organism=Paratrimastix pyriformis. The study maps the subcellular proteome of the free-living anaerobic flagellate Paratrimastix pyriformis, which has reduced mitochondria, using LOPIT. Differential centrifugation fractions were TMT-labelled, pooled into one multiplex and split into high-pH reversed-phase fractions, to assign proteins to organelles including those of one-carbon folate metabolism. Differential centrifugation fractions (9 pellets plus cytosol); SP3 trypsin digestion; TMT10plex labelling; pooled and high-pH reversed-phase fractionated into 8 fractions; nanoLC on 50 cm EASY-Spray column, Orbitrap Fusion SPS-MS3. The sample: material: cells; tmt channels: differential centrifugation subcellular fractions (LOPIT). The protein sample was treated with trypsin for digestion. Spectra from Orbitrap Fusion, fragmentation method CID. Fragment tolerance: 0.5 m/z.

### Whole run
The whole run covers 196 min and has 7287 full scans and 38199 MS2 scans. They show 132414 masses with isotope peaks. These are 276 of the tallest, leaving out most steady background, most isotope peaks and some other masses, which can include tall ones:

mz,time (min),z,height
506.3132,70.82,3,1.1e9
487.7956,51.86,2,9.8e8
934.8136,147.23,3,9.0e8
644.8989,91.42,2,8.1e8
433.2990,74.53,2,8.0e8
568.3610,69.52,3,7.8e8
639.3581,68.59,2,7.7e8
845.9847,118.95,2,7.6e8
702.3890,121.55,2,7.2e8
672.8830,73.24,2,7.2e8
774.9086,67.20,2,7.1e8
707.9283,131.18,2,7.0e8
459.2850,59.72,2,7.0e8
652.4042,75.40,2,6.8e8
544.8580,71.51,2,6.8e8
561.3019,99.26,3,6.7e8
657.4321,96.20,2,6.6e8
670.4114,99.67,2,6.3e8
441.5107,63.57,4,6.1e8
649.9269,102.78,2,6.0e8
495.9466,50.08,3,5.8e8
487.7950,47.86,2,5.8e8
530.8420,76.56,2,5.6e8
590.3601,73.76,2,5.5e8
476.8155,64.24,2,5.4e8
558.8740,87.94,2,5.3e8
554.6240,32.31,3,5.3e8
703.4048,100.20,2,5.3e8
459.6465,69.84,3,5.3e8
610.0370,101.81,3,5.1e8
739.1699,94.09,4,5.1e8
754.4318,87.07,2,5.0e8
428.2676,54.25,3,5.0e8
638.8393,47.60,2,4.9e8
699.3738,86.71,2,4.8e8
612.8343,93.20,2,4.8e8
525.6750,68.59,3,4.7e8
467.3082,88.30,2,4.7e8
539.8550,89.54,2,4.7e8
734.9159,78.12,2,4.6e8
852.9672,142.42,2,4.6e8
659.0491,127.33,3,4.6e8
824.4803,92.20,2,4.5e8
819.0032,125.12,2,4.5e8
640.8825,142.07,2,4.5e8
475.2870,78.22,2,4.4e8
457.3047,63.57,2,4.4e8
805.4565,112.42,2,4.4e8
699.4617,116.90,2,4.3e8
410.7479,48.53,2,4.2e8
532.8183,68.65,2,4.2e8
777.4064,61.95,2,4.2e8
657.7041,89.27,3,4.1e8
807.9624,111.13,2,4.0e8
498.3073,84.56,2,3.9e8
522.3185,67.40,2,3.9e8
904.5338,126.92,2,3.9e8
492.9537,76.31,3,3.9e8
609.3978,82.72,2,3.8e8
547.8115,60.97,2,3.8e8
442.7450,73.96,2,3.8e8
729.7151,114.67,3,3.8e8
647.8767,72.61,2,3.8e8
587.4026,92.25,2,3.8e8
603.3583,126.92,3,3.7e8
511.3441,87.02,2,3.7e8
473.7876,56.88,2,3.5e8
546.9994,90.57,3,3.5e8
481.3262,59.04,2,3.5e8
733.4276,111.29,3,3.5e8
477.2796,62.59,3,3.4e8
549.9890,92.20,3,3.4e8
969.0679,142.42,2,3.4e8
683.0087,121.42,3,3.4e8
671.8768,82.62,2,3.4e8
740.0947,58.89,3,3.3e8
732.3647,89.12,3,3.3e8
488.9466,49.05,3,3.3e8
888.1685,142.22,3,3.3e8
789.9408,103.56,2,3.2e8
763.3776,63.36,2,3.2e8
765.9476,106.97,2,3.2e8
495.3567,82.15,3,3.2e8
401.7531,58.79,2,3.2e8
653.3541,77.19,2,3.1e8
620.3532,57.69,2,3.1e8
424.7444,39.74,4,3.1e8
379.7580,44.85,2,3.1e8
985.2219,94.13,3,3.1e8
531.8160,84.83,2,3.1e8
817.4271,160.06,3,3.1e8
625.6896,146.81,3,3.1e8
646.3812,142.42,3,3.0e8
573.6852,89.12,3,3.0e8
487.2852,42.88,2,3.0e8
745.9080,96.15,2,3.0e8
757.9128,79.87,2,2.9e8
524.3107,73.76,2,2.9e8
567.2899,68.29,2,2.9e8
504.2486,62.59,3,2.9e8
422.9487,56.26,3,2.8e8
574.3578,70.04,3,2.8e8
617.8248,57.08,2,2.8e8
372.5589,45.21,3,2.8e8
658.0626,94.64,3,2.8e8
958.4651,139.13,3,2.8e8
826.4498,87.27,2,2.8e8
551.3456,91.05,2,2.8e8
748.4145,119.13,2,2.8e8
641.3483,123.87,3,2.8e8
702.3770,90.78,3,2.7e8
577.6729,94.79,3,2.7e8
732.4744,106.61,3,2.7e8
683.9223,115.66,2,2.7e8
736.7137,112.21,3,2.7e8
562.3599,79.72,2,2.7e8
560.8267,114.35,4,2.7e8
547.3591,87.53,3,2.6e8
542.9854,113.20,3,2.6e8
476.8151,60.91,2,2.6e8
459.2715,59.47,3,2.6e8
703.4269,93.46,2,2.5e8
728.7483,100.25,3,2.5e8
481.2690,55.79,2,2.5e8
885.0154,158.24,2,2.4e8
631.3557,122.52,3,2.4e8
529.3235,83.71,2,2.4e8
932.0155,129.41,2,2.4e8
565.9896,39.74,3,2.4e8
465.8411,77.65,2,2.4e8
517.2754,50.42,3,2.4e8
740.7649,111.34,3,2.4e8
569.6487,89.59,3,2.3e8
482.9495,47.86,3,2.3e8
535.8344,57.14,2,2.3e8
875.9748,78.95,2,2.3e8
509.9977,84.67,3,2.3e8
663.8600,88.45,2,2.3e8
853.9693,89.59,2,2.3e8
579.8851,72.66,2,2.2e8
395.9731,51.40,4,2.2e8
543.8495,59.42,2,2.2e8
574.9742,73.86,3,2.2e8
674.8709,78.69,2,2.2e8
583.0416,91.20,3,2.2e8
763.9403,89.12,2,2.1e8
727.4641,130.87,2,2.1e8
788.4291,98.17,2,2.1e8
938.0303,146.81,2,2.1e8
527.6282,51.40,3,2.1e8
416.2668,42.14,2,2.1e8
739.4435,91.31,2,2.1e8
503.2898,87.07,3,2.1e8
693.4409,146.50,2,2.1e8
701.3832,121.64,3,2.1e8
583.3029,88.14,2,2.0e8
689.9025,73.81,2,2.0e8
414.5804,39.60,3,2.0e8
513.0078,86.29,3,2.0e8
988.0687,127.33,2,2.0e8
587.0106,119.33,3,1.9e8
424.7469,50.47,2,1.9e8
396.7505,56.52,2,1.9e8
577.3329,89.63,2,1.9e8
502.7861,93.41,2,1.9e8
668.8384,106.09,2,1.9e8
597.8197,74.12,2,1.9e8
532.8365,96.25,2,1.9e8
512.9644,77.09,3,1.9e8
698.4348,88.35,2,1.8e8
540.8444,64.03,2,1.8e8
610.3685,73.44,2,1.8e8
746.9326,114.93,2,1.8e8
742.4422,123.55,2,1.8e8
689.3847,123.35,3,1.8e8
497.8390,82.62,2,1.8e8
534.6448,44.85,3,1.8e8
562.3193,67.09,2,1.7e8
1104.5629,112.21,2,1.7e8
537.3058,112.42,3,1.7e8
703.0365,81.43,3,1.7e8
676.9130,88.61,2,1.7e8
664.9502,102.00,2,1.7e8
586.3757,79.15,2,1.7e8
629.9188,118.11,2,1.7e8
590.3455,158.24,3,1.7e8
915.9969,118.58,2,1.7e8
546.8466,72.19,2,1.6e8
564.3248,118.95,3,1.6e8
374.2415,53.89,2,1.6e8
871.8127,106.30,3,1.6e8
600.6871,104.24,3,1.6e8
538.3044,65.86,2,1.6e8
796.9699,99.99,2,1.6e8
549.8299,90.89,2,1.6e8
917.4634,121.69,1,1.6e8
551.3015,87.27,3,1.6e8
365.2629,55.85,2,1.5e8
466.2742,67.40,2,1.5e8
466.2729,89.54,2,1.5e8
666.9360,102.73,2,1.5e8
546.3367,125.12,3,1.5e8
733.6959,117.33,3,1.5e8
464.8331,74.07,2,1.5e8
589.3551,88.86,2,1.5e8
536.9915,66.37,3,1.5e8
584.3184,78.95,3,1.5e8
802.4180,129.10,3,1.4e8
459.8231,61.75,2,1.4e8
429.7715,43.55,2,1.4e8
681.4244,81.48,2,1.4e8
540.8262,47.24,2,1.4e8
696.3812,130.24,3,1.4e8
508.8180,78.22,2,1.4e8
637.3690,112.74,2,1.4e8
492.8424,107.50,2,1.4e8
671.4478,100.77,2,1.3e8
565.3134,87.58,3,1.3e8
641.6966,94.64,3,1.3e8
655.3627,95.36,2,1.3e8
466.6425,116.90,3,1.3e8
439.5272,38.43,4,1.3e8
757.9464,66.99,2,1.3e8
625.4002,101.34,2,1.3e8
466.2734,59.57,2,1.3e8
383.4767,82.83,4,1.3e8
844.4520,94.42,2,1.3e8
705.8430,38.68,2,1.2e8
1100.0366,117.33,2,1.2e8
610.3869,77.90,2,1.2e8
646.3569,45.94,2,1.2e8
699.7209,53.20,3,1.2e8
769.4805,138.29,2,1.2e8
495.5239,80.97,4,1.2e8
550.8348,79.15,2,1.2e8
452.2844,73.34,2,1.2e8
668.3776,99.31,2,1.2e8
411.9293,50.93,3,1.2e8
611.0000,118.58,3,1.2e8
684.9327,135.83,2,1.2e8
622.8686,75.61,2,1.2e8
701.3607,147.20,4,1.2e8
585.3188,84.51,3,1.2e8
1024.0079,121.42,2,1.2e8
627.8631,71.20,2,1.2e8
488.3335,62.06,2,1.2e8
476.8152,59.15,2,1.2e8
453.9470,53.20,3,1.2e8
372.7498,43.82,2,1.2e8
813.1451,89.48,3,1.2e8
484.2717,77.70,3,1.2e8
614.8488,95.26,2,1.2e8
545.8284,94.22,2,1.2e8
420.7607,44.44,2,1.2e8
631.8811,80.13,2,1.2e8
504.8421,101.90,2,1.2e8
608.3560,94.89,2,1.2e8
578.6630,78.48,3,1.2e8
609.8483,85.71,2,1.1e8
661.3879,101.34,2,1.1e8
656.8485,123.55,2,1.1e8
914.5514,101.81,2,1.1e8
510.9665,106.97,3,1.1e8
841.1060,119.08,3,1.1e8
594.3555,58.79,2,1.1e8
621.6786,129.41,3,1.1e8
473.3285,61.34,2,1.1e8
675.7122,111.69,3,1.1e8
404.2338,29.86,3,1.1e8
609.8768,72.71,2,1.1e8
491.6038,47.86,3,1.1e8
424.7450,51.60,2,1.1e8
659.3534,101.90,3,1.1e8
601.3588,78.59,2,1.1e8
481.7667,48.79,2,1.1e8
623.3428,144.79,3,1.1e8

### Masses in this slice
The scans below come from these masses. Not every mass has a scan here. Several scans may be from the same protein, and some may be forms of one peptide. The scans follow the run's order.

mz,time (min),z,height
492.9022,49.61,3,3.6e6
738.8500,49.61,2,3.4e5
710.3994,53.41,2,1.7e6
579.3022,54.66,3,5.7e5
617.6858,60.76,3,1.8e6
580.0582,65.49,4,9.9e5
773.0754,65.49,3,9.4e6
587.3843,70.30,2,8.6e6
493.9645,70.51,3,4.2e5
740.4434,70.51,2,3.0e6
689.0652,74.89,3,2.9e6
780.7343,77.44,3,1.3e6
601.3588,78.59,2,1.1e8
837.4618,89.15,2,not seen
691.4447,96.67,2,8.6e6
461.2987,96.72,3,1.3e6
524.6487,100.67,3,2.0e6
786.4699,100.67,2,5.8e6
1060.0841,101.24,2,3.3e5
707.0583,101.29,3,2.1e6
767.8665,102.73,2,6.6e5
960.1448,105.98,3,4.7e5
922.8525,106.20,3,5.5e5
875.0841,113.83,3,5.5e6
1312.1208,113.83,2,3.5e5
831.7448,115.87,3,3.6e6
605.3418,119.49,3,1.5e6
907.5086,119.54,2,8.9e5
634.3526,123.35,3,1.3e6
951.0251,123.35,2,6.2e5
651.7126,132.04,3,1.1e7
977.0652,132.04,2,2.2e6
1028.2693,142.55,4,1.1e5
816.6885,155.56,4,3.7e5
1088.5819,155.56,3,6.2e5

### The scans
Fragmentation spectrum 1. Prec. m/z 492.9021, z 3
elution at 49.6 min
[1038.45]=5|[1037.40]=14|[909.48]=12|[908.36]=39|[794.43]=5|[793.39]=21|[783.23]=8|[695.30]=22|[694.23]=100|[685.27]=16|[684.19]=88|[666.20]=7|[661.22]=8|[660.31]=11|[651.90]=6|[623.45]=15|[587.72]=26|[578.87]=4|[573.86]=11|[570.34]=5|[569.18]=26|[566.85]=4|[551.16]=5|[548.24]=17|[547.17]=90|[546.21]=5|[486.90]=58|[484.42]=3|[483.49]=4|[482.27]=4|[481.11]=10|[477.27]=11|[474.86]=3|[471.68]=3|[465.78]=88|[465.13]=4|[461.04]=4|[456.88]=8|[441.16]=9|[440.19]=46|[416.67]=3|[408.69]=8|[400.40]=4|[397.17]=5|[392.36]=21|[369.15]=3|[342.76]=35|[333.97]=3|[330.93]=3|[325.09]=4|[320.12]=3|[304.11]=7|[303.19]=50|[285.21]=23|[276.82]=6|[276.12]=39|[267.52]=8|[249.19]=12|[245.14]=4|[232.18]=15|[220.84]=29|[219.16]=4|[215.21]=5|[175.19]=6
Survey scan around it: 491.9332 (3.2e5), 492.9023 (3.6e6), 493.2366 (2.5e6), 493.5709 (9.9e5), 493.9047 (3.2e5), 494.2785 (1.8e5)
Fragment matches:
mz,ion
175.19,y1
232.18,y2
303.19,y3
440.19,y4
220.84,y4 2+
569.18,y5
285.21,y5 2+
684.19,y6
342.76,y6 2+
783.23,y7
392.36,y7 2+
465.78,y8 2+
566.85,y10 2+
547.17,b3
694.23,b4
793.39,b5
397.17,b5 2+
908.36,b6
1037.40,b7
587.72,b8 2+
623.45,b9 2+
651.90,b10 2+
276.12,y5-H2O 2+
456.88,y8-H2O 2+
486.90,precursor-H2O 3+
441.16,y4 isotope
548.24,b3 isotope
570.34,y5 isotope
685.27,y6 isotope
695.30,b4 isotope
794.43,b5 isotope
909.48,b6 isotope
1038.45,b7 isotope
Peptide: [+229.1629]-DSDFVDEHAGR, near certain, 99%

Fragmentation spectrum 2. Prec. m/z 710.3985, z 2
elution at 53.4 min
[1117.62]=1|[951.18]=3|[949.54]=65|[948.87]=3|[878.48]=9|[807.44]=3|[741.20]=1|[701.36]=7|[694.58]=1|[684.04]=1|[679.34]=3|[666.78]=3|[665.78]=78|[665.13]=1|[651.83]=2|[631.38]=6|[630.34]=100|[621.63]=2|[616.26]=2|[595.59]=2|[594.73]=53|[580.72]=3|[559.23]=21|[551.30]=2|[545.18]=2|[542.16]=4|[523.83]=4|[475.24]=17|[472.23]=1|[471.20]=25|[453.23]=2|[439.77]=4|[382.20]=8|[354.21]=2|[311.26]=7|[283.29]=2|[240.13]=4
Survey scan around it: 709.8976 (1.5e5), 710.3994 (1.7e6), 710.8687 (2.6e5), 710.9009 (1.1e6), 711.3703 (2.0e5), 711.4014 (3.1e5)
Fragment matches:
mz,ion
471.20,y6
542.16,y7
551.30,b3
679.34,b4
807.44,b5
878.48,b6
439.77,b6 2+
949.54,b7
475.24,b7 2+
523.83,b8 2+
1117.62,b9
559.23,b9 2+
594.73,b10 2+
630.34,b11 2+
665.78,b12 2+
453.23,y6-H2O
701.36,precursor-H2O 2+
472.23,y6 isotope
Peptide: [+229.1629]-AHLQQAAPAAAAA, near certain, 99%

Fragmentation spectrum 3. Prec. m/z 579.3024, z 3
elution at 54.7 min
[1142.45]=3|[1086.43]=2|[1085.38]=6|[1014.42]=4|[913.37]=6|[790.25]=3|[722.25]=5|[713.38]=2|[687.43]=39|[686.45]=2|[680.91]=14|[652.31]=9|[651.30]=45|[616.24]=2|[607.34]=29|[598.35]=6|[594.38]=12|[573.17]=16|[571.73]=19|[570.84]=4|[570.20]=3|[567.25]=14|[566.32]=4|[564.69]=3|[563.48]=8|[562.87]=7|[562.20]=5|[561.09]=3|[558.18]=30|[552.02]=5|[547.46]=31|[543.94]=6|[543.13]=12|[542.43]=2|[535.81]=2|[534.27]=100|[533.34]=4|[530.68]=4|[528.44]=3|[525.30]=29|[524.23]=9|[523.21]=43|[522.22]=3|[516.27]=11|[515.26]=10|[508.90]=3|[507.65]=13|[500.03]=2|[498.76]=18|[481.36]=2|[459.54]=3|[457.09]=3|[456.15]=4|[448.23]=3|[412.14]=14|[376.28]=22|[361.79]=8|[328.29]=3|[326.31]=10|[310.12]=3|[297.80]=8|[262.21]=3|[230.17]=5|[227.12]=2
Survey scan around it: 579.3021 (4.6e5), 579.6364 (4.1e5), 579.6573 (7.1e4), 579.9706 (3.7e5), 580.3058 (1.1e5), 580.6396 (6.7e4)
Fragment matches:
mz,ion
376.28,y1
523.21,y2
594.38,y3
297.80,y3 2+
651.30,y4
326.31,y4 2+
361.79,y5 2+
412.14,y6 2+
525.30,y8 2+
561.09,y9 2+
616.24,b4
687.43,b5
913.37,b7
1014.42,b8
507.65,b8 2+
543.13,b9 2+
1142.45,b10
571.73,b10 2+
607.34,b11 2+
680.91,b12 2+
516.27,y8-H2O 2+
498.76,b8-H2O 2+
534.27,b9-H2O 2+
524.23,y2 isotope
652.31,y4 isotope
Peptide: [+229.1629]-AADEAPETAGAM[+15.9949]K[+229.1629], near certain, 99%

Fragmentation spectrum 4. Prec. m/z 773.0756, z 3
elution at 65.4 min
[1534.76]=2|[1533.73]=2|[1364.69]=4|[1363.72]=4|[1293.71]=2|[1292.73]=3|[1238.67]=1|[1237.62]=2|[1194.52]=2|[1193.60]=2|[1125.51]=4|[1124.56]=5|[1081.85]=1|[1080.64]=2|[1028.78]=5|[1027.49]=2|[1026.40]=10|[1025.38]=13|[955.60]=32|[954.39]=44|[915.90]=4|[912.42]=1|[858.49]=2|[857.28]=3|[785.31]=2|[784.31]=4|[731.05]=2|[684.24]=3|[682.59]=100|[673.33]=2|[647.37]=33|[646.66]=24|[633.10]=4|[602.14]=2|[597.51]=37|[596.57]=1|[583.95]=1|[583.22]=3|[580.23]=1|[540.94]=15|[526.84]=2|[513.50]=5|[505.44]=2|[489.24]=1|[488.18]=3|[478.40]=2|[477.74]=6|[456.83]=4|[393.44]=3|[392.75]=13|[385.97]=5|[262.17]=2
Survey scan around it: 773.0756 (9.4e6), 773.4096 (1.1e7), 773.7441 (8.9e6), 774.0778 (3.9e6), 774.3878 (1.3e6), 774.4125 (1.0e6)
Fragment matches:
mz,ion
488.18,y4
857.28,y8
954.39,y9
477.74,y9 2+
1025.38,y10
513.50,y10 2+
1124.56,y11
1237.62,y12
1533.73,y15
784.31,b5
392.75,b5 2+
912.42,b6
456.83,b6 2+
505.44,b7 2+
540.94,b8 2+
1193.60,b9
597.51,b9 2+
1292.73,b10
646.66,b10 2+
1363.72,b11
682.59,b11 2+
731.05,b12 2+
915.90,b16 2+
1028.78,b18 2+
489.24,y4 isotope
785.31,b5 isotope
1026.40,y10 isotope
1125.51,y11 isotope
1194.52,b9 isotope
1238.67,y12 isotope
1293.71,b10 isotope
1364.69,b11 isotope
Peptide: [+229.1629]-RPEGDQPALVAPSPANPESR, near certain, 99%

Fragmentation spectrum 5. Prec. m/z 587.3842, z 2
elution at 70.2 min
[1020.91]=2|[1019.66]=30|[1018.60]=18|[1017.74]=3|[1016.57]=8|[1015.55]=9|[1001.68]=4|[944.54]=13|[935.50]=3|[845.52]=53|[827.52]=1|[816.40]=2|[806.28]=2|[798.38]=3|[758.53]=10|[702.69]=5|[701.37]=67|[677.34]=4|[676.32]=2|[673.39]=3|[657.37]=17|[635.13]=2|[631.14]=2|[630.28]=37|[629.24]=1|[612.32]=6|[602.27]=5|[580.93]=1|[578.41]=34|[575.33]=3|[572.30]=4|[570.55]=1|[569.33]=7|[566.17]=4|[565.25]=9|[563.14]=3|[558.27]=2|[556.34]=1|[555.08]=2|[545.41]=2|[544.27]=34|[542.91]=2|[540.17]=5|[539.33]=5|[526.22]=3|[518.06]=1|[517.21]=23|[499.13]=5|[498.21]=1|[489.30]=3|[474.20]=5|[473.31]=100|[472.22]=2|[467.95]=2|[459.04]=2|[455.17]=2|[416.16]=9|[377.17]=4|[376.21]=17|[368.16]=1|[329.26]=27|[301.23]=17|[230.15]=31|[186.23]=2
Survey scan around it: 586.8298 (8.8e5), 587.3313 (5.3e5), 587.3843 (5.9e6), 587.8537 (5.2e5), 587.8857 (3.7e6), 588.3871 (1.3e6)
Fragment matches:
mz,ion
376.21,y1
473.31,y2
572.30,y3
301.23,b1
489.30,b3
602.27,b4
701.37,b5
798.38,b6
673.39,a5
578.41,precursor-H2O 2+
377.17,y1 isotope
474.20,y2 isotope
Peptide: [+229.1629]-ASTIVPK[+229.1629], toss-up, 45% / anything else, toss-up, 55%

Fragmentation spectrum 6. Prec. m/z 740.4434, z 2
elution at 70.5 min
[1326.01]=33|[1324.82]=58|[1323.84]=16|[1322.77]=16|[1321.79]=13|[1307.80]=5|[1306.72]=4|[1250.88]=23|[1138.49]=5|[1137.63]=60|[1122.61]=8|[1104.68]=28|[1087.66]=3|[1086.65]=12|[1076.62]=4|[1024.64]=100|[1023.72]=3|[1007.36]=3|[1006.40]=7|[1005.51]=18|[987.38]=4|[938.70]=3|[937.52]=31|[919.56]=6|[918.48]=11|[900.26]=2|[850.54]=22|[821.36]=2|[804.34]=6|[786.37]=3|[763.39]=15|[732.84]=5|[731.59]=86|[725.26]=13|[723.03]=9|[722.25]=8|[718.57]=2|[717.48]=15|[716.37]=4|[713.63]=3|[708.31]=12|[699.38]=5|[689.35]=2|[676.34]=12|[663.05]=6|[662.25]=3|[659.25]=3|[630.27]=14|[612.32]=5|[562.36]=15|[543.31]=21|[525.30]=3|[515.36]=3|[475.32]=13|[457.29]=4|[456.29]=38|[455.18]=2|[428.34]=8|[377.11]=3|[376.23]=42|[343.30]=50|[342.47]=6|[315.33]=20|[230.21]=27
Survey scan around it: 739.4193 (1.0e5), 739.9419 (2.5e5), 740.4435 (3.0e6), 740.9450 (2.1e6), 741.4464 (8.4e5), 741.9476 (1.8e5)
Fragment matches:
mz,ion
376.23,y1
475.32,y2
562.36,y3
676.34,y4
763.39,y5
850.54,y6
937.52,y7
1024.64,y8
1137.63,y9
343.30,b1
456.29,b2
543.31,b3
630.27,b4
717.48,b5
804.34,b6
918.48,b7
1005.51,b8
1104.68,b9
525.30,b3-H2O
612.32,b4-H2O
699.38,b5-H2O
786.37,b6-H2O
1086.65,b9-H2O
315.33,a1
428.34,a2
515.36,a3
689.35,a5
1076.62,a9
731.59,precursor-H2O 2+
377.11,y1 isotope
718.57,b5 isotope
938.70,y7 isotope
1006.40,b8 isotope
1138.49,y9 isotope
Peptide: [+229.1629]-LISSSSNSVK[+229.1629], near certain, 99%

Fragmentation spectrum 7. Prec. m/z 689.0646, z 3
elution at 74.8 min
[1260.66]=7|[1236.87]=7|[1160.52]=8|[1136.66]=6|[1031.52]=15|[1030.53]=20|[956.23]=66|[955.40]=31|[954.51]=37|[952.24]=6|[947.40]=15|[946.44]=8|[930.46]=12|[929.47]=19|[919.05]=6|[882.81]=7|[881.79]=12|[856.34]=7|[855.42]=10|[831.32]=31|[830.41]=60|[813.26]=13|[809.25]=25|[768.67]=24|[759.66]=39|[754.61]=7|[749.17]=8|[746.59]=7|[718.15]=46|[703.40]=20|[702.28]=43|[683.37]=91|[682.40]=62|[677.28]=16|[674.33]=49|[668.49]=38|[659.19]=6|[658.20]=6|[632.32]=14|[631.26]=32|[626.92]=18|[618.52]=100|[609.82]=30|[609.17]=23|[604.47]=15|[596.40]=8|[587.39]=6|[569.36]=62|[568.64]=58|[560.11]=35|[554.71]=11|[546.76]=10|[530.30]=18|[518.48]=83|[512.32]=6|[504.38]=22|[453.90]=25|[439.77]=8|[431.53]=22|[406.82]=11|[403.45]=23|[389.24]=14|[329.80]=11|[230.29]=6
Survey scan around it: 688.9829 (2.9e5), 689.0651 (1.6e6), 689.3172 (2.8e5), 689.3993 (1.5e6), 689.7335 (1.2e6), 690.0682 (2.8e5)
Fragment matches:
mz,ion
530.30,y4
631.26,y5
702.28,y6
830.41,y7
929.47,y8
1030.53,y9
1260.66,y11
587.39,b1
658.20,b2
329.80,b2 2+
403.45,b3 2+
453.90,b4 2+
518.48,b5 2+
1136.66,b6
568.64,b6 2+
618.52,b7 2+
682.40,b8 2+
718.15,b9 2+
768.67,b10 2+
881.79,b12 2+
946.44,b13 2+
512.32,y4-H2O
406.82,y7-H2O 2+
683.37,precursor-H2O 3+
632.32,y5 isotope
703.40,y6 isotope
831.32,y7 isotope
930.46,y8 isotope
1031.52,y9 isotope
Peptide: [+229.1629]-K[+229.1629]AFTETVQATVQQR, near certain, 99%

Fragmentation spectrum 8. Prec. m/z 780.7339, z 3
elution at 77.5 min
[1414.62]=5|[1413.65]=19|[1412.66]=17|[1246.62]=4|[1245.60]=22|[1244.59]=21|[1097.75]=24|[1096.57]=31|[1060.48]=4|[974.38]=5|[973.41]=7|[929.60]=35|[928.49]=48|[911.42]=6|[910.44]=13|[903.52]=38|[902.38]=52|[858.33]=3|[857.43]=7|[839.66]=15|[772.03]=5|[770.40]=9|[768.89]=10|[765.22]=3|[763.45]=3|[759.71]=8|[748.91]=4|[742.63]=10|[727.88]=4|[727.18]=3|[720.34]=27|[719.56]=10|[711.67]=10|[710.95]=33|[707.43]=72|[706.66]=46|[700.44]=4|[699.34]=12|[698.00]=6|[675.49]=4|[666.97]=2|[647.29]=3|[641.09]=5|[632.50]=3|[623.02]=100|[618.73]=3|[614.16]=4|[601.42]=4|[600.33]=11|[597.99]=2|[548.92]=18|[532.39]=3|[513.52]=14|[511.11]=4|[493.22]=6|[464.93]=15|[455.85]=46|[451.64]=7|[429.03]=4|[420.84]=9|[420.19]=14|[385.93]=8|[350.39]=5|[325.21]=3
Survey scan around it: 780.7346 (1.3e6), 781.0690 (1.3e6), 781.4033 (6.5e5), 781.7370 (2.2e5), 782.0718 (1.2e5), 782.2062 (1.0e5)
Fragment matches:
mz,ion
647.29,y5
902.38,y8
451.64,y8 2+
973.41,y9
1060.48,y10
1244.59,y12
623.02,y12 2+
1412.66,y14
706.66,y14 2+
742.63,y15 2+
600.33,b4
699.34,b5
770.40,b6
857.43,b7
928.49,b8
464.93,b8 2+
513.52,b9 2+
1096.57,b10
548.92,b10 2+
720.34,b14 2+
768.89,b15 2+
910.44,b8-H2O
675.49,b13-H2O 2+
710.95,b14-H2O 2+
601.42,b4 isotope
700.44,b5 isotope
858.33,b7 isotope
911.42,b8-H2O isotope
929.60,b8 isotope
974.38,y9 isotope
1097.75,b10 isotope
Peptide: [+229.1629]-PTTAVASAPAPSSAPSADEVER, near certain, 99%

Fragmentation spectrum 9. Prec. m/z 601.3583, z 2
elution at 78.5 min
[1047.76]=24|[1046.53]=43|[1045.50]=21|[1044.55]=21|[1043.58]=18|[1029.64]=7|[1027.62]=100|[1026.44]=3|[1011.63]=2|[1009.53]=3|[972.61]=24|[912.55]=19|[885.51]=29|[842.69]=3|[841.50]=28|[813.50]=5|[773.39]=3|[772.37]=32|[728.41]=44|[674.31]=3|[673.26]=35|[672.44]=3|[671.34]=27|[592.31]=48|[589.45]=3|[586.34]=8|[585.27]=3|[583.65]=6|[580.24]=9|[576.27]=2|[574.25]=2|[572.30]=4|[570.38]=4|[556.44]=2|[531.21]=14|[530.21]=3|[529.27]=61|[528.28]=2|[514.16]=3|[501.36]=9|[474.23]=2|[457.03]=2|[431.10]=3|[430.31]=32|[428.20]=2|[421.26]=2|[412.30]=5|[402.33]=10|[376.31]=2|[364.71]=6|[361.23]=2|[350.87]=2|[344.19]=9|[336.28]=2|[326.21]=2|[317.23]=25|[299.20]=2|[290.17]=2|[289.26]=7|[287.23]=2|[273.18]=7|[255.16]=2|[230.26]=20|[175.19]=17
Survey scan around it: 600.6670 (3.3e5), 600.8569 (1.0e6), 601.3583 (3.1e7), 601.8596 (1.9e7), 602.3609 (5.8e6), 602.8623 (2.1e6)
Fragment matches:
mz,ion
175.19,y1
361.23,y3
474.23,y4
531.21,y5
673.26,y7
772.37,y8
885.51,y9
317.23,b1
430.31,b2
529.27,b3
671.34,b5
728.41,b6
841.50,b7
912.55,b8
1027.62,b9
273.18,y2-NH3
344.19,y3-NH3
514.16,y5-NH3
585.27,y6-NH3
412.30,b2-H2O
1009.53,b9-H2O
289.26,a1
402.33,a2
501.36,a3
572.30,a4
813.50,a7
592.31,precursor-H2O 2+
530.21,b3 isotope
672.44,b5 isotope
674.31,y7 isotope
773.39,y8 isotope
842.69,b7 isotope
Peptide: [+229.1629]-SLVAAGLADR, near certain, 99%

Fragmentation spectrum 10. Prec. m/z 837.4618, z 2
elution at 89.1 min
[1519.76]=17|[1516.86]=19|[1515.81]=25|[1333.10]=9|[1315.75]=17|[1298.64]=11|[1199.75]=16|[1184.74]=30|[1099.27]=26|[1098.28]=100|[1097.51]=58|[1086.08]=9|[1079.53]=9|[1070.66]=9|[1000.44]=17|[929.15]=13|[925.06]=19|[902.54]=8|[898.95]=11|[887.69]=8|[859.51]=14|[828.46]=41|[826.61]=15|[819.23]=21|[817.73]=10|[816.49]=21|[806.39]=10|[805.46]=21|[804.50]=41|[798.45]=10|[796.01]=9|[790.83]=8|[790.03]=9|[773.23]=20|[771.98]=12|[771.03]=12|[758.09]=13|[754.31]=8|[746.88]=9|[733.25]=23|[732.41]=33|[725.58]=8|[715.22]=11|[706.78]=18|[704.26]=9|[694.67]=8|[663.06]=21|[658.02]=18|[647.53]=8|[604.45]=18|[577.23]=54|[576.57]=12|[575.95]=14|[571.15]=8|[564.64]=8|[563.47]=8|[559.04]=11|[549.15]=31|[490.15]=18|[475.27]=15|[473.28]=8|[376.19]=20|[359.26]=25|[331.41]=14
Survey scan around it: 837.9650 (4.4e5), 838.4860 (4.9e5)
Fragment matches:
mz,ion
376.19,y1
475.27,y2
604.45,y3
1000.44,y7
1097.51,y8
1184.74,y9
1315.75,y10
359.26,b1
490.15,b2
577.23,b3
1070.66,b8
1298.64,b10
1079.53,y8-H2O
473.28,b2-NH3
754.31,b5-NH3
549.15,a3
828.46,precursor-H2O 2+
Peptide: [+229.1629]-EMSPPLGEEVK[+229.1629], near certain, 99%

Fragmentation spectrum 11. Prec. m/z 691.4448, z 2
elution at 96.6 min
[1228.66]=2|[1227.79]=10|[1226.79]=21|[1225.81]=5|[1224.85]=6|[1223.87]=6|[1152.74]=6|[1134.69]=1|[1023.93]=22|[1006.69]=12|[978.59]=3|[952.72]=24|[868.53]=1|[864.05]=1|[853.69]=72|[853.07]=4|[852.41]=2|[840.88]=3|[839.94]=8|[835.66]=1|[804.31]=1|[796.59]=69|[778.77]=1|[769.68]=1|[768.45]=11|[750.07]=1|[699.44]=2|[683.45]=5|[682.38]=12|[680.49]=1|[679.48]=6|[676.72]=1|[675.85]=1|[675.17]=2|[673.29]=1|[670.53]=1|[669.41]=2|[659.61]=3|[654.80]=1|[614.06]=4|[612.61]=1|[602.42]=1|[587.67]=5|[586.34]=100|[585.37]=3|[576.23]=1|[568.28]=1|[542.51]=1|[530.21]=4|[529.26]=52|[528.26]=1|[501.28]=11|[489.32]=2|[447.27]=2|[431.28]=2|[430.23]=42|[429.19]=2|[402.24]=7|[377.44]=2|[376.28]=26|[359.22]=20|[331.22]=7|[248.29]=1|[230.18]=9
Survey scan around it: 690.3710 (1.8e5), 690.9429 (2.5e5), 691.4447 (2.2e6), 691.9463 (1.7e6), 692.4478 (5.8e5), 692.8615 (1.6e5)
Fragment matches:
mz,ion
376.28,y1
489.32,y2
699.44,y4
796.59,y5
853.69,y6
952.72,y7
359.22,b1
430.23,b2
529.26,b3
586.34,b4
683.45,b5
1006.69,b8
331.22,a1
402.24,a2
501.28,a3
768.45,a6
978.59,a8
682.38,precursor-H2O 2+
377.44,y1 isotope
431.28,b2 isotope
530.21,b3 isotope
Peptide: [+229.1629]-EAVGPLPLK[+229.1629], near certain, 99%

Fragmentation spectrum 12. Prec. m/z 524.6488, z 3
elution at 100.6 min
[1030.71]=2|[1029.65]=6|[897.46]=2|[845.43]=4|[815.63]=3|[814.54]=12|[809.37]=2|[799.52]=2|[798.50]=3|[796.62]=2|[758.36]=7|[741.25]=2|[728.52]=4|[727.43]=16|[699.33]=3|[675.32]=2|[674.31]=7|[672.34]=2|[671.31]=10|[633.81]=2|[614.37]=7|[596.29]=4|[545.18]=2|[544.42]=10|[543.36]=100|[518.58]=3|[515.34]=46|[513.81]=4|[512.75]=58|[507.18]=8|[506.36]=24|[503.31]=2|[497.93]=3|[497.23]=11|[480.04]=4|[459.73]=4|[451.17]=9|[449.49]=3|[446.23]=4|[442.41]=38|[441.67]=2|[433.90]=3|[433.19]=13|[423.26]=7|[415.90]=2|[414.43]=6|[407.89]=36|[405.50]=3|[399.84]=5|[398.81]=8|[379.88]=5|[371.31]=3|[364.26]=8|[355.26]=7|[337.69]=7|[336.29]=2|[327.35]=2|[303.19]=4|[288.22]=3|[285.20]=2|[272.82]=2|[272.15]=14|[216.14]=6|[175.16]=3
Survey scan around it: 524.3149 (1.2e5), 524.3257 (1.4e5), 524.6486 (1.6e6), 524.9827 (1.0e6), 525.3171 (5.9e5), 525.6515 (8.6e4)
Fragment matches:
mz,ion
175.16,y1
288.22,y2
446.23,y4
543.36,y5
272.15,y5 2+
671.31,y6
758.36,y7
379.88,y7 2+
845.43,y8
423.26,y8 2+
614.37,b4
727.43,b5
814.54,b6
407.89,b6 2+
451.17,b7 2+
1029.65,b8
515.34,b8 2+
442.41,b7-H2O 2+
506.36,b8-H2O 2+
544.42,y5 isotope
672.34,y6 isotope
728.52,b5 isotope
815.63,b6 isotope
1030.71,b8 isotope
Peptide: [+229.1629]-ALLSLSSQPSAIR, near certain, 99%

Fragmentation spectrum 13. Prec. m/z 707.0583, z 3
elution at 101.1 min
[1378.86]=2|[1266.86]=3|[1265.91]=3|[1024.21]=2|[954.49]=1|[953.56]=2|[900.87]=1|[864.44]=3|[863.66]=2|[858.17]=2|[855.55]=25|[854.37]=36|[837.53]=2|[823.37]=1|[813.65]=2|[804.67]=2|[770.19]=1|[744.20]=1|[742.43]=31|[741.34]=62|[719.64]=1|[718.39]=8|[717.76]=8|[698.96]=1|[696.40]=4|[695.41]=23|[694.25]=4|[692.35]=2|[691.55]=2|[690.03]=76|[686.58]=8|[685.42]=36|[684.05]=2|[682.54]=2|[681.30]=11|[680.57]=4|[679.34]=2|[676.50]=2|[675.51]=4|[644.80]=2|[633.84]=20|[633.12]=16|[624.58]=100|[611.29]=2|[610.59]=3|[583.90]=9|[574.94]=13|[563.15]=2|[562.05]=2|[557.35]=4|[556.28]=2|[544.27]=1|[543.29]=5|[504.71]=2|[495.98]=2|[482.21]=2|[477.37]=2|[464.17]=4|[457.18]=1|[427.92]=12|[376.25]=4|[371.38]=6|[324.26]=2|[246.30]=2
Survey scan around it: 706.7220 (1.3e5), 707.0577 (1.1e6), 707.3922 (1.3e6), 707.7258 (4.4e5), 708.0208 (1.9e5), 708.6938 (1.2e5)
Fragment matches:
mz,ion
543.29,y5
741.34,y7
371.38,y7 2+
854.37,y8
427.92,y8 2+
953.56,y9
477.37,y9 2+
717.76,y14 2+
557.35,b3
685.42,b4
583.90,b9 2+
633.84,b10 2+
1378.86,b11
690.03,b11 2+
574.94,b9-H2O 2+
624.58,b10-H2O 2+
681.30,b11-H2O 2+ or b11-NH3 2+
544.27,y5 isotope
686.58,b4 isotope
742.43,y7 isotope
855.55,y8 isotope
954.49,y9 isotope
Peptide: [+229.1629]-EVVQPPEGTVIPTPAEAR, near certain, 99%

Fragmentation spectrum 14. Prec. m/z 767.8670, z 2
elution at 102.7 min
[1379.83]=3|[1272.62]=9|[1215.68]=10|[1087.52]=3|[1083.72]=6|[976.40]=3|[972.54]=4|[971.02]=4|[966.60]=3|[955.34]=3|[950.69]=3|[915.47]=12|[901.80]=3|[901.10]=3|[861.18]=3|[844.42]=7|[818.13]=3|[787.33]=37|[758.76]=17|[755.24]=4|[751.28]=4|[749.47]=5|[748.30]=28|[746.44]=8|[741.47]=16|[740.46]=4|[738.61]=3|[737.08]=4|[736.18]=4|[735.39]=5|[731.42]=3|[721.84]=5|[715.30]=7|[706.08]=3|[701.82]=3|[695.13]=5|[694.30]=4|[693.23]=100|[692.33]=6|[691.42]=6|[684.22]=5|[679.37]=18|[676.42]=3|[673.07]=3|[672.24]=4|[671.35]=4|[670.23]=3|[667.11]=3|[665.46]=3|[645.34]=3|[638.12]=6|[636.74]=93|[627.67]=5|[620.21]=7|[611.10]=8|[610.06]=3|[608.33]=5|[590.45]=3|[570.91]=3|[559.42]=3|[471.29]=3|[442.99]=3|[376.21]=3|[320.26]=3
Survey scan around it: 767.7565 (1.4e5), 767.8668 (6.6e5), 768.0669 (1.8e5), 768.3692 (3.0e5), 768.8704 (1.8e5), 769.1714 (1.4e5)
Fragment matches:
mz,ion
320.26,y3
620.21,y6
691.42,y7
748.30,y8
976.40,y10
559.42,b3
787.33,b5
915.47,b7
972.54,b8
1215.68,b10
1272.62,b11
758.76,precursor-H2O 2+
749.47,y8 isotope
Peptide: [+229.1629]-AEEDIGAGDQGIM, near certain, 99%

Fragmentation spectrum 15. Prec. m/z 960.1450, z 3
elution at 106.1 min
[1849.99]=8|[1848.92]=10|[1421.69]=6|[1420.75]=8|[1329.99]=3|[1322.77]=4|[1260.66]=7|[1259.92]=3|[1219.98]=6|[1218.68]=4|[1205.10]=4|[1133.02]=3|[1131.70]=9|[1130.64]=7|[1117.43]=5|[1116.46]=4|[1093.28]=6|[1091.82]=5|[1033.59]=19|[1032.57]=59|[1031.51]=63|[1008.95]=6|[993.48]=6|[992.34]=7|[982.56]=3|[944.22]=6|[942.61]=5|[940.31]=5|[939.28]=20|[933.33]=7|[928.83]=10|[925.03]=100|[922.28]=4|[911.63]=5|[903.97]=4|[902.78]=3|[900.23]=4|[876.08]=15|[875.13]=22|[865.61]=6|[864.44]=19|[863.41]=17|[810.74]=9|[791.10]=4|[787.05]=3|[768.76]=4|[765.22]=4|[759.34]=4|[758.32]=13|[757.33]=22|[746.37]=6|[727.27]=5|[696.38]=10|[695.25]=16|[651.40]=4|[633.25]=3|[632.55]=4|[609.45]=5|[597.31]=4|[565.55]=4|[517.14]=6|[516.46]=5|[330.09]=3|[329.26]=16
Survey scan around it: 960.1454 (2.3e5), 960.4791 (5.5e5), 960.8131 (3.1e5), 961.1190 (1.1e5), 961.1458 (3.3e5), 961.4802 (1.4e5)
Fragment matches:
mz,ion
695.25,y7
863.41,y9
1031.51,y11
516.46,y11 2+
1130.64,y12
329.26,b1
757.33,b5
1116.46,b8
810.74,b13 2+
875.13,b14 2+
758.32,b5 isotope
Peptide: [+229.1629]-VPTTEPMMTSDAEEVPAPAPSPAPAR, very likely, 90%

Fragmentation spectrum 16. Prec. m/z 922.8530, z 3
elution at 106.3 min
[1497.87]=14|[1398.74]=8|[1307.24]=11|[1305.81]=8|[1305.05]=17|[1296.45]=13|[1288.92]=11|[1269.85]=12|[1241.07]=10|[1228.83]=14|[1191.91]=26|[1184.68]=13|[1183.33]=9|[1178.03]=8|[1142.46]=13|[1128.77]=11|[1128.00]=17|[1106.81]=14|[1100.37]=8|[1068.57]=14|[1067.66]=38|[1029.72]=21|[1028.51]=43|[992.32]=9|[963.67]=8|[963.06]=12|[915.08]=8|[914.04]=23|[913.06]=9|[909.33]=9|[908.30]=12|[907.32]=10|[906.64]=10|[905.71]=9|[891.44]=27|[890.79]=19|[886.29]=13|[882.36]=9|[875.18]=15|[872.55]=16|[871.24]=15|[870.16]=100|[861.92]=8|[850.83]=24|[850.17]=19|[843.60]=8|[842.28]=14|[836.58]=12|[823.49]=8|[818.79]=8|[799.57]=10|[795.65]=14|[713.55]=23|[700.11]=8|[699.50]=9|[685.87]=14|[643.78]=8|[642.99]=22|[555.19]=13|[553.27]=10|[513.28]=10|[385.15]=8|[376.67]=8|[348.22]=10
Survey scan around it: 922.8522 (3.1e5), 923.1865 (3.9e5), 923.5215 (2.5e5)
Fragment matches:
mz,ion
385.15,y3
1067.66,y10
870.16,y14 2+
963.06,y16 2+
1128.00,y19 2+
1241.07,y21 2+
513.28,b3
713.55,b5
1028.51,b8
1228.83,b10
850.83,b12 2+
1106.81,b17 2+
1142.46,b18 2+
1191.91,b19 2+
861.92,y14-NH3 2+
1068.57,y10 isotope
Peptide: [+229.1629]-GLLAEEADSLNK[+229.1629]PGQTEAVPLR, near certain, 99%

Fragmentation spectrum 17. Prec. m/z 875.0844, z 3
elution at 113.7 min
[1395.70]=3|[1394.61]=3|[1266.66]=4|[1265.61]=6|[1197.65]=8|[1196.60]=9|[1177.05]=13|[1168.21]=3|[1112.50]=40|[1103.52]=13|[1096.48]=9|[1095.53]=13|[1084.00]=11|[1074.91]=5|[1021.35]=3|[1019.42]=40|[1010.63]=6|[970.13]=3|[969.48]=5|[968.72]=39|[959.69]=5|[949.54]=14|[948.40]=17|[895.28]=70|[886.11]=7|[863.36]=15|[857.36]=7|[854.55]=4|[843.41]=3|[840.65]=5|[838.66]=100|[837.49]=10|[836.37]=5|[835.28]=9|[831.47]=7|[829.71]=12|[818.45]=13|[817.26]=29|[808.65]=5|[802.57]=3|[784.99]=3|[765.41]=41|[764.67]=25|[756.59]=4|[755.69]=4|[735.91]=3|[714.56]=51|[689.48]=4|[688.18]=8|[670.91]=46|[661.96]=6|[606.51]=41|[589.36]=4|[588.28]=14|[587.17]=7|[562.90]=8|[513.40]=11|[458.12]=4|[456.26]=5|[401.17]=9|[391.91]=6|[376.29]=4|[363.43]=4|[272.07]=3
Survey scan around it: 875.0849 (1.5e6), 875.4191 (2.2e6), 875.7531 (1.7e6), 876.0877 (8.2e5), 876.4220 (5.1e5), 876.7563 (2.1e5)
Fragment matches:
mz,ion
376.29,y1
588.28,y3
363.43,y4 2+
391.91,y5 2+
456.26,y6 2+
513.40,y7 2+
562.90,y8 2+
606.51,y9 2+
670.91,y10 2+
714.56,y11 2+
764.67,y12 2+
838.66,y13 2+
895.28,y14 2+
968.72,y15 2+
1019.42,y16 2+
1084.00,y17 2+
1112.50,y18 2+
1177.05,y19 2+
837.49,y21 3+
272.07,b3
401.17,b4
458.12,b5
587.17,b6
688.18,b7
835.28,b8
948.40,b9
1095.53,b10
1196.60,b11
817.26,b8-H2O
1265.61,b12-H2O
1394.61,b13-H2O
829.71,y13-H2O 2+ or y13-NH3 2+
1103.52,y18-NH3 2+ or y18-H2O 2+
589.36,y3 isotope
818.45,b8-H2O isotope
836.37,b8 isotope
1096.48,b10 isotope
1197.65,b11 isotope
1266.66,b12-H2O isotope
1395.70,b13-H2O isotope
Peptide: [+42.0106]-ASAEGETFLFTSESVNEGHPDK[+229.1629], near certain, 99%

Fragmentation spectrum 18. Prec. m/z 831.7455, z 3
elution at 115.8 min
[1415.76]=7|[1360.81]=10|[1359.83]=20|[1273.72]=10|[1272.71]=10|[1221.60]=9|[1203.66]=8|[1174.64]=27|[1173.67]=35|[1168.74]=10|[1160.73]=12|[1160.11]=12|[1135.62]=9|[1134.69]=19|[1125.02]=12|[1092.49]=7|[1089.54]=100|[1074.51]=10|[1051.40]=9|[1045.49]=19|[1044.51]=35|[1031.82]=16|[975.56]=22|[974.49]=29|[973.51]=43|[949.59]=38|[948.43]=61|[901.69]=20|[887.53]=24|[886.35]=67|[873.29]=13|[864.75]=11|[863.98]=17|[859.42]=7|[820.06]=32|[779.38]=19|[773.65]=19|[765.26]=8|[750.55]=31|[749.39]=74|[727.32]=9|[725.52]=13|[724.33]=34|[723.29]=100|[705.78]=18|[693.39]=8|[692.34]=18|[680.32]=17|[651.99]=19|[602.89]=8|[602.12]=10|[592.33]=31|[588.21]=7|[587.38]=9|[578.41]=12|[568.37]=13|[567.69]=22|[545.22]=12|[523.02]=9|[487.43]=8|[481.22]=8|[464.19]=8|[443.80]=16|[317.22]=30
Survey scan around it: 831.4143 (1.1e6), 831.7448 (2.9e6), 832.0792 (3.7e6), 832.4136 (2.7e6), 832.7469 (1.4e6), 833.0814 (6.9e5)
Fragment matches:
mz,ion
317.22,y3
545.22,y5
692.34,y6
749.39,y7
886.35,y8
443.80,y8 2+
973.51,y9
487.43,y9 2+
1044.51,y10
523.02,y10 2+
1173.67,y11
587.38,y11 2+
1272.71,y12
1359.83,y13
680.32,y13 2+
773.65,y14 2+
1051.40,y19 2+
464.19,b2
592.33,b3
723.29,b4
948.43,b6
1134.69,b7
1221.60,b8
873.29,b13 2+
901.69,b14 2+
1031.82,b16 2+
1125.02,b18 2+
1160.11,b19 2+
578.41,y11-H2O 2+
765.26,y14-NH3 2+
1203.66,b8-H2O
863.98,b13-H2O 2+
693.39,y6 isotope
724.33,b4 isotope
750.55,y7 isotope
887.53,y8 isotope
949.59,b6 isotope
974.49,y9 isotope
1045.49,y10 isotope
1135.62,b7 isotope
1174.64,y11 isotope
1273.72,y12 isotope
1360.81,y13 isotope
Peptide: [+229.1629]-YAQMPQWSVEASHGFLDAAR, near certain, 99%

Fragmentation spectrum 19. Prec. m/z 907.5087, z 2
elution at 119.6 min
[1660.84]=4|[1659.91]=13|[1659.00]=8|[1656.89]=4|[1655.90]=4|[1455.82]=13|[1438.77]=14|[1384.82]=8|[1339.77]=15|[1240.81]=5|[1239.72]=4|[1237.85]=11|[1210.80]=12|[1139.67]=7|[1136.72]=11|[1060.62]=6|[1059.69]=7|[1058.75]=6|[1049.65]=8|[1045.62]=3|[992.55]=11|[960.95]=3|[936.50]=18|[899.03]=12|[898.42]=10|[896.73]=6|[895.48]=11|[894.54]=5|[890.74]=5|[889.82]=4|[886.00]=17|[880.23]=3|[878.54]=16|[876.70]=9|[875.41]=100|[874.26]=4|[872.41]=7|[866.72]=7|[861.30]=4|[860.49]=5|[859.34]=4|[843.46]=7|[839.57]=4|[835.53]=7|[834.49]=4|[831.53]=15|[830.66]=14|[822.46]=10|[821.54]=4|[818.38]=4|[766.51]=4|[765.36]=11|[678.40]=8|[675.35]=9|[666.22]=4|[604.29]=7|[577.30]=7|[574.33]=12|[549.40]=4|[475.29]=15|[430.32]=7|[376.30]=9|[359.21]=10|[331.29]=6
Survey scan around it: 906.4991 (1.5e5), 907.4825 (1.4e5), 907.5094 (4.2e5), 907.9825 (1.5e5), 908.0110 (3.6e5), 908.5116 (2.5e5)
Fragment matches:
mz,ion
376.30,y1
475.29,y2
604.29,y3
675.35,y4
822.46,y5
936.50,y6
1049.65,y7
1136.72,y8
1237.85,y9
1384.82,y10
1455.82,y11
359.21,b1
430.32,b2
577.30,b3
678.40,b4
765.36,b5
878.54,b6
992.55,b7
1139.67,b8
1210.80,b9
1339.77,b10
1438.77,b11
860.49,b6-H2O
331.29,a1
549.40,a3
898.42,precursor-H2O 2+
766.51,b5 isotope
Peptide: [+229.1629]-EAFTSLNFAEVK[+229.1629], near certain, 99%

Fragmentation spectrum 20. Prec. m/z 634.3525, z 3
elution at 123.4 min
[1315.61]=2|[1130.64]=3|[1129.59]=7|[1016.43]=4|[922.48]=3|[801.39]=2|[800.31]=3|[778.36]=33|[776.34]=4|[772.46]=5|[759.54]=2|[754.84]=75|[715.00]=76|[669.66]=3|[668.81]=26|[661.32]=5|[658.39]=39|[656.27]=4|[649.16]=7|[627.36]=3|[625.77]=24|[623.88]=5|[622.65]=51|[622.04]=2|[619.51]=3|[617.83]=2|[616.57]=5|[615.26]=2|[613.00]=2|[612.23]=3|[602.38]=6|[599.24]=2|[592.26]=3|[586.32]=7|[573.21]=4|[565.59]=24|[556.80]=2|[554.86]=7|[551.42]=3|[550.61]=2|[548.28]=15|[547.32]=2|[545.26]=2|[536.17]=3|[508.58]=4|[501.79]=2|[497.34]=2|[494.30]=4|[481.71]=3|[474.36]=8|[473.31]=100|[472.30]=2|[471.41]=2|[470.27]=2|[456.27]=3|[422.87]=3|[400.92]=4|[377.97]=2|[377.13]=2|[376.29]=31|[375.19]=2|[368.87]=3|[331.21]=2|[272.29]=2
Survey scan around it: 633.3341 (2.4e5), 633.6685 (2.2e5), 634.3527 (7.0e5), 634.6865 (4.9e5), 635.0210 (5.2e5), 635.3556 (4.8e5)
Fragment matches:
mz,ion
376.29,y1
473.31,y2
586.32,y3
772.46,y4
616.57,y9 2+
573.21,b3
1016.43,b8
1129.59,b9
565.59,b9 2+
1315.61,b10
658.39,b10 2+
715.00,b11 2+
456.27,y2-NH3
754.84,b12-H2O 2+
545.26,a3
377.13,y1 isotope
474.36,y2 isotope
1130.64,b9 isotope
Peptide: [+229.1629]-DIDPGSSDIWIPK[+229.1629], very likely, 95%

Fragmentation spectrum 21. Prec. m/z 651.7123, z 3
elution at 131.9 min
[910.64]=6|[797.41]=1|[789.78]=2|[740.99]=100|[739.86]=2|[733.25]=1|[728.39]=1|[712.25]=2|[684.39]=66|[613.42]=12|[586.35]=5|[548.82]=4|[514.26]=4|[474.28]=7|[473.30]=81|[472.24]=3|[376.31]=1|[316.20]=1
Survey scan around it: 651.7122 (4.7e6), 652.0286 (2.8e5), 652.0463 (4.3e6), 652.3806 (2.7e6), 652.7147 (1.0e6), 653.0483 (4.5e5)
Fragment matches:
mz,ion
473.30,y2
586.35,y3
514.26,b3
797.41,b6
910.64,b7
548.82,b8 2+
613.42,b9 2+
684.39,b11 2+
740.99,b12 2+
316.20,a1
474.28,y2 isotope
Peptide: [+229.1629]-NAVPDALWEAAIPK[+229.1629], near certain, 99%

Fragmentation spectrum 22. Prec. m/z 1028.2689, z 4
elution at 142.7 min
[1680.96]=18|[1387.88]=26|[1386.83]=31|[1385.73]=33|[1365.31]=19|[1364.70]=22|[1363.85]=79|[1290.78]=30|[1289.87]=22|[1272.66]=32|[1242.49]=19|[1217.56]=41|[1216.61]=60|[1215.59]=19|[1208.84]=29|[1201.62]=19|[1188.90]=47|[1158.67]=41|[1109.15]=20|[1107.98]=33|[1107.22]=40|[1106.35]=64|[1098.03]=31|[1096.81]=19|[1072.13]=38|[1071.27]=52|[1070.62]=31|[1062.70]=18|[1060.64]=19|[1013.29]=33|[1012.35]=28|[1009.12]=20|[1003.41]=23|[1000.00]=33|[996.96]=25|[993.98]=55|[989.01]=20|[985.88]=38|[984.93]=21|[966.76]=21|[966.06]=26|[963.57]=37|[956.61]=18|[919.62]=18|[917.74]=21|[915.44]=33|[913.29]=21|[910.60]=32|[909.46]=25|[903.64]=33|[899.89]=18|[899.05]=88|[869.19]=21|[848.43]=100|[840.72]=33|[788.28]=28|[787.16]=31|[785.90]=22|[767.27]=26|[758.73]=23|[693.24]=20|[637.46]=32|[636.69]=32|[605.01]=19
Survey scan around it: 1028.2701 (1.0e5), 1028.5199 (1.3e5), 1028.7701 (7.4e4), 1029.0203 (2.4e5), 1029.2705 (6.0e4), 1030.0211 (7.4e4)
Relative to scan 14, this peptide measures about 2575.33 Da heavier. Shared peaks include scan 14's b7, b10 and b11.
Fragment matches:
mz,ion
1208.84,y9
605.01,y9 2+
1070.62,y17 2+
1106.35,y18 2+
1216.61,y20 2+
1289.87,y21 2+
909.46,y22 3+
966.06,y24 3+
915.44,b7
1215.59,b10
1272.66,b11
1385.73,b12
869.19,b15 2+
985.88,b17 2+
1386.83,b12 isotope
Peptide: [+229.1629]-AEEDIGAGDQGIM[+15.9949]FGYATNETPELM[+15.9949]PLSHLLATK[+229.1629], very likely, 90%

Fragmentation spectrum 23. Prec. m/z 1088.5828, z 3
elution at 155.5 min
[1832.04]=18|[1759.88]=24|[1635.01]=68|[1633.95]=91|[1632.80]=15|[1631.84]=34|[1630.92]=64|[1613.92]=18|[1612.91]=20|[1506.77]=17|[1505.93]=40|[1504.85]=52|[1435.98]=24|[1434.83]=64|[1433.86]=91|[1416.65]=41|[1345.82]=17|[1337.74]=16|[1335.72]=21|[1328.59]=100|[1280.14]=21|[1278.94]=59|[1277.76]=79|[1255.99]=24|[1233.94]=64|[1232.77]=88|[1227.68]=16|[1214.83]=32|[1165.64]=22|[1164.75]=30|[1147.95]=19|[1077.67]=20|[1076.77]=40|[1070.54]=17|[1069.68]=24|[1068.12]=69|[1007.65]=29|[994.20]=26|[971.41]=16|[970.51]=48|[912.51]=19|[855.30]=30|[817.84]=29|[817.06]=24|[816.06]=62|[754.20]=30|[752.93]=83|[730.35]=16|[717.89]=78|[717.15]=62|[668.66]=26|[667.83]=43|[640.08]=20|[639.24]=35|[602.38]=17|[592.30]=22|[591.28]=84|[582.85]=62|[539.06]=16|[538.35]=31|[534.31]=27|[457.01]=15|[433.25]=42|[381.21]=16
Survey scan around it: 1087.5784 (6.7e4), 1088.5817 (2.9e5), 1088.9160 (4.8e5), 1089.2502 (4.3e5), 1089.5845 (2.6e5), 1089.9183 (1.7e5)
Fragment matches:
mz,ion
433.25,y2
534.31,y3
591.28,y4
970.51,y7
1069.68,y8
1232.77,y9
1345.82,y10
717.15,y11 2+
1630.92,y13
816.06,y13 2+
1759.88,y14
994.20,y17 2+
602.38,b3
730.35,b4
1164.75,b8
1277.76,b9
1433.86,b11
1504.85,b12
1633.95,b13
817.84,b13 2+
1832.04,b15
1147.95,b19 2+
1255.99,b21 2+
1416.65,b24 2+
1612.91,y13-H2O
912.51,b6-H2O
1007.65,b17-H2O 2+
592.30,y4 isotope
971.41,y7 isotope
1070.54,y8 isotope
1165.64,b8 isotope
1233.94,y9 isotope
1278.94,b9 isotope
1434.83,b11 isotope
1505.93,b12 isotope
1613.92,y13-H2O isotope
1631.84,y13 isotope
1635.01,b13 isotope
Peptide: [+229.1629]-C[+57.0215]LVQLSYAIGVAEPTSIYVDTYGTGK[+229.1629], near certain, 99%

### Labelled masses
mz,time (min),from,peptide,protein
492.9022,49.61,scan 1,[+229.1629]-DSDFVDEHAGR,N-alpha-acetyltransferase 25 (A0ABQ8UIZ6)
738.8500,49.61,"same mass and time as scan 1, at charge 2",[+229.1629]-DSDFVDEHAGR,N-alpha-acetyltransferase 25 (A0ABQ8UIZ6)
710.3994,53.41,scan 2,[+229.1629]-AHLQQAAPAAAAA,Mannosyltransferase (A0ABQ8UB77)
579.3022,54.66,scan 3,[+229.1629]-AADEAPETAGAM[+15.9949]K[+229.1629],Coatomer subunit beta (A0ABQ8US33)
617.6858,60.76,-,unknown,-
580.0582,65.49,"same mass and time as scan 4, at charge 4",[+229.1629]-RPEGDQPALVAPSPANPESR,Coatomer subunit beta (A0ABQ8US33)
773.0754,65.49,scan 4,[+229.1629]-RPEGDQPALVAPSPANPESR,Coatomer subunit beta (A0ABQ8US33)
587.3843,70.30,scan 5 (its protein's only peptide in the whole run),[+229.1629]-ASTIVPK[+229.1629] (only a guess),"Uncharacterized protein (A0ABQ8ULK9), if the peptide is right (rests on one peptide)"
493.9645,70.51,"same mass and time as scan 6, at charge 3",[+229.1629]-LISSSSNSVK[+229.1629],Coatomer subunit beta (A0ABQ8US33)
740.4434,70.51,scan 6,[+229.1629]-LISSSSNSVK[+229.1629],Coatomer subunit beta (A0ABQ8US33)
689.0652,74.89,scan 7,[+229.1629]-K[+229.1629]AFTETVQATVQQR,Coatomer subunit beta (A0ABQ8US33)
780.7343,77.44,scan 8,[+229.1629]-PTTAVASAPAPSSAPSADEVER,Coatomer subunit beta (A0ABQ8US33)
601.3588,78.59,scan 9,[+229.1629]-SLVAAGLADR,S-adenosylmethionine synthase (A0ABQ8UNS9)
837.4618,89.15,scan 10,[+229.1629]-EMSPPLGEEVK[+229.1629],Major facilitator superfamily transporter (A0ABQ8UVX7)
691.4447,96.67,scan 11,[+229.1629]-EAVGPLPLK[+229.1629],Coatomer subunit beta (A0ABQ8US33)
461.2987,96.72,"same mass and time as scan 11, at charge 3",[+229.1629]-EAVGPLPLK[+229.1629],Coatomer subunit beta (A0ABQ8US33)
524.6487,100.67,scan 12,[+229.1629]-ALLSLSSQPSAIR,Coatomer subunit beta (A0ABQ8US33)
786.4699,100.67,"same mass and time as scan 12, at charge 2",[+229.1629]-ALLSLSSQPSAIR,Coatomer subunit beta (A0ABQ8US33)
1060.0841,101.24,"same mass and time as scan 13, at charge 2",[+229.1629]-EVVQPPEGTVIPTPAEAR,N-alpha-acetyltransferase 25 (A0ABQ8UIZ6)
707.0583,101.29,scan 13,[+229.1629]-EVVQPPEGTVIPTPAEAR,N-alpha-acetyltransferase 25 (A0ABQ8UIZ6)
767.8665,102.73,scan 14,[+229.1629]-AEEDIGAGDQGIM,S-adenosylmethionine synthase (A0ABQ8UNS9)
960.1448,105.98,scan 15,[+229.1629]-VPTTEPMMTSDAEEVPAPAPSPAPAR,Mannosyltransferase (A0ABQ8UB77)
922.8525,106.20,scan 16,[+229.1629]-GLLAEEADSLNK[+229.1629]PGQTEAVPLR,Major facilitator superfamily transporter (A0ABQ8UVX7)
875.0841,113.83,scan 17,[+42.0106]-ASAEGETFLFTSESVNEGHPDK[+229.1629],S-adenosylmethionine synthase (A0ABQ8UNS9)
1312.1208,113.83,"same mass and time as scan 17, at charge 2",[+42.0106]-ASAEGETFLFTSESVNEGHPDK[+229.1629],S-adenosylmethionine synthase (A0ABQ8UNS9)
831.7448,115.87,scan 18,[+229.1629]-YAQMPQWSVEASHGFLDAAR,Mannosyltransferase (A0ABQ8UB77)
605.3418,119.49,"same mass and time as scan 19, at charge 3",[+229.1629]-EAFTSLNFAEVK[+229.1629],N-alpha-acetyltransferase 25 (A0ABQ8UIZ6)
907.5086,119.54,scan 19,[+229.1629]-EAFTSLNFAEVK[+229.1629],N-alpha-acetyltransferase 25 (A0ABQ8UIZ6)
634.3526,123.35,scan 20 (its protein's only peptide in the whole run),[+229.1629]-DIDPGSSDIWIPK[+229.1629],Uncharacterized protein (A0ABQ8UBR1) (rests on one peptide)
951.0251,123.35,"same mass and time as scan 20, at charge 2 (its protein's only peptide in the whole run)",[+229.1629]-DIDPGSSDIWIPK[+229.1629],Uncharacterized protein (A0ABQ8UBR1) (rests on one peptide)
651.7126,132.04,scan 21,[+229.1629]-NAVPDALWEAAIPK[+229.1629],Mannosyltransferase (A0ABQ8UB77)
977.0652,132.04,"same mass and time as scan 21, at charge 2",[+229.1629]-NAVPDALWEAAIPK[+229.1629],Mannosyltransferase (A0ABQ8UB77)
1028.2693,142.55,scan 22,[+229.1629]-AEEDIGAGDQGIM[+15.9949]FGYATNETPELM[+15.9949]PLSHLLATK[+229.1629],S-adenosylmethionine synthase (A0ABQ8UNS9)
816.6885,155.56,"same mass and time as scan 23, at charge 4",[+229.1629]-C[+57.0215]LVQLSYAIGVAEPTSIYVDTYGTGK[+229.1629],S-adenosylmethionine synthase (A0ABQ8UNS9)
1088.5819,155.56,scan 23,[+229.1629]-C[+57.0215]LVQLSYAIGVAEPTSIYVDTYGTGK[+229.1629],S-adenosylmethionine synthase (A0ABQ8UNS9)

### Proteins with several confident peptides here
- Scans 1, 13 and 19: 3 peptides of N-alpha-acetyltransferase 25 (PAPYR_5013, A0ABQ8UIZ6). These scans cover residues 68-78, 422-439 and 737-748 of its 1157 residues.
- Scans 2, 15, 18 and 21: 4 peptides of Mannosyltransferase (PAPYR_8194, A0ABQ8UB77). These scans cover residues 373-398, 457-469, 563-582 and 612-625 of its 641 residues.
- Scans 3, 4, 6, 7, 8, 11 and 12: 7 peptides of Coatomer subunit beta (PAPYR_2611, A0ABQ8US33). These scans cover residues 237-246, 252-264, 367-388, 496-524, 582-594 and 671-684 of its 1014 residues.
- Scans 9, 14, 17, 22 and 23: 5 peptides of S-adenosylmethionine synthase (PAPYR_3833, A0ABQ8UNS9). These scans cover residues 2-23, 117-150 and 297-332 of its 392 residues.
- Scans 10 and 16: 2 peptides of Major facilitator superfamily transporter (PAPYR_2096, A0ABQ8UVX7). These scans cover residues 11-43 of its 528 residues.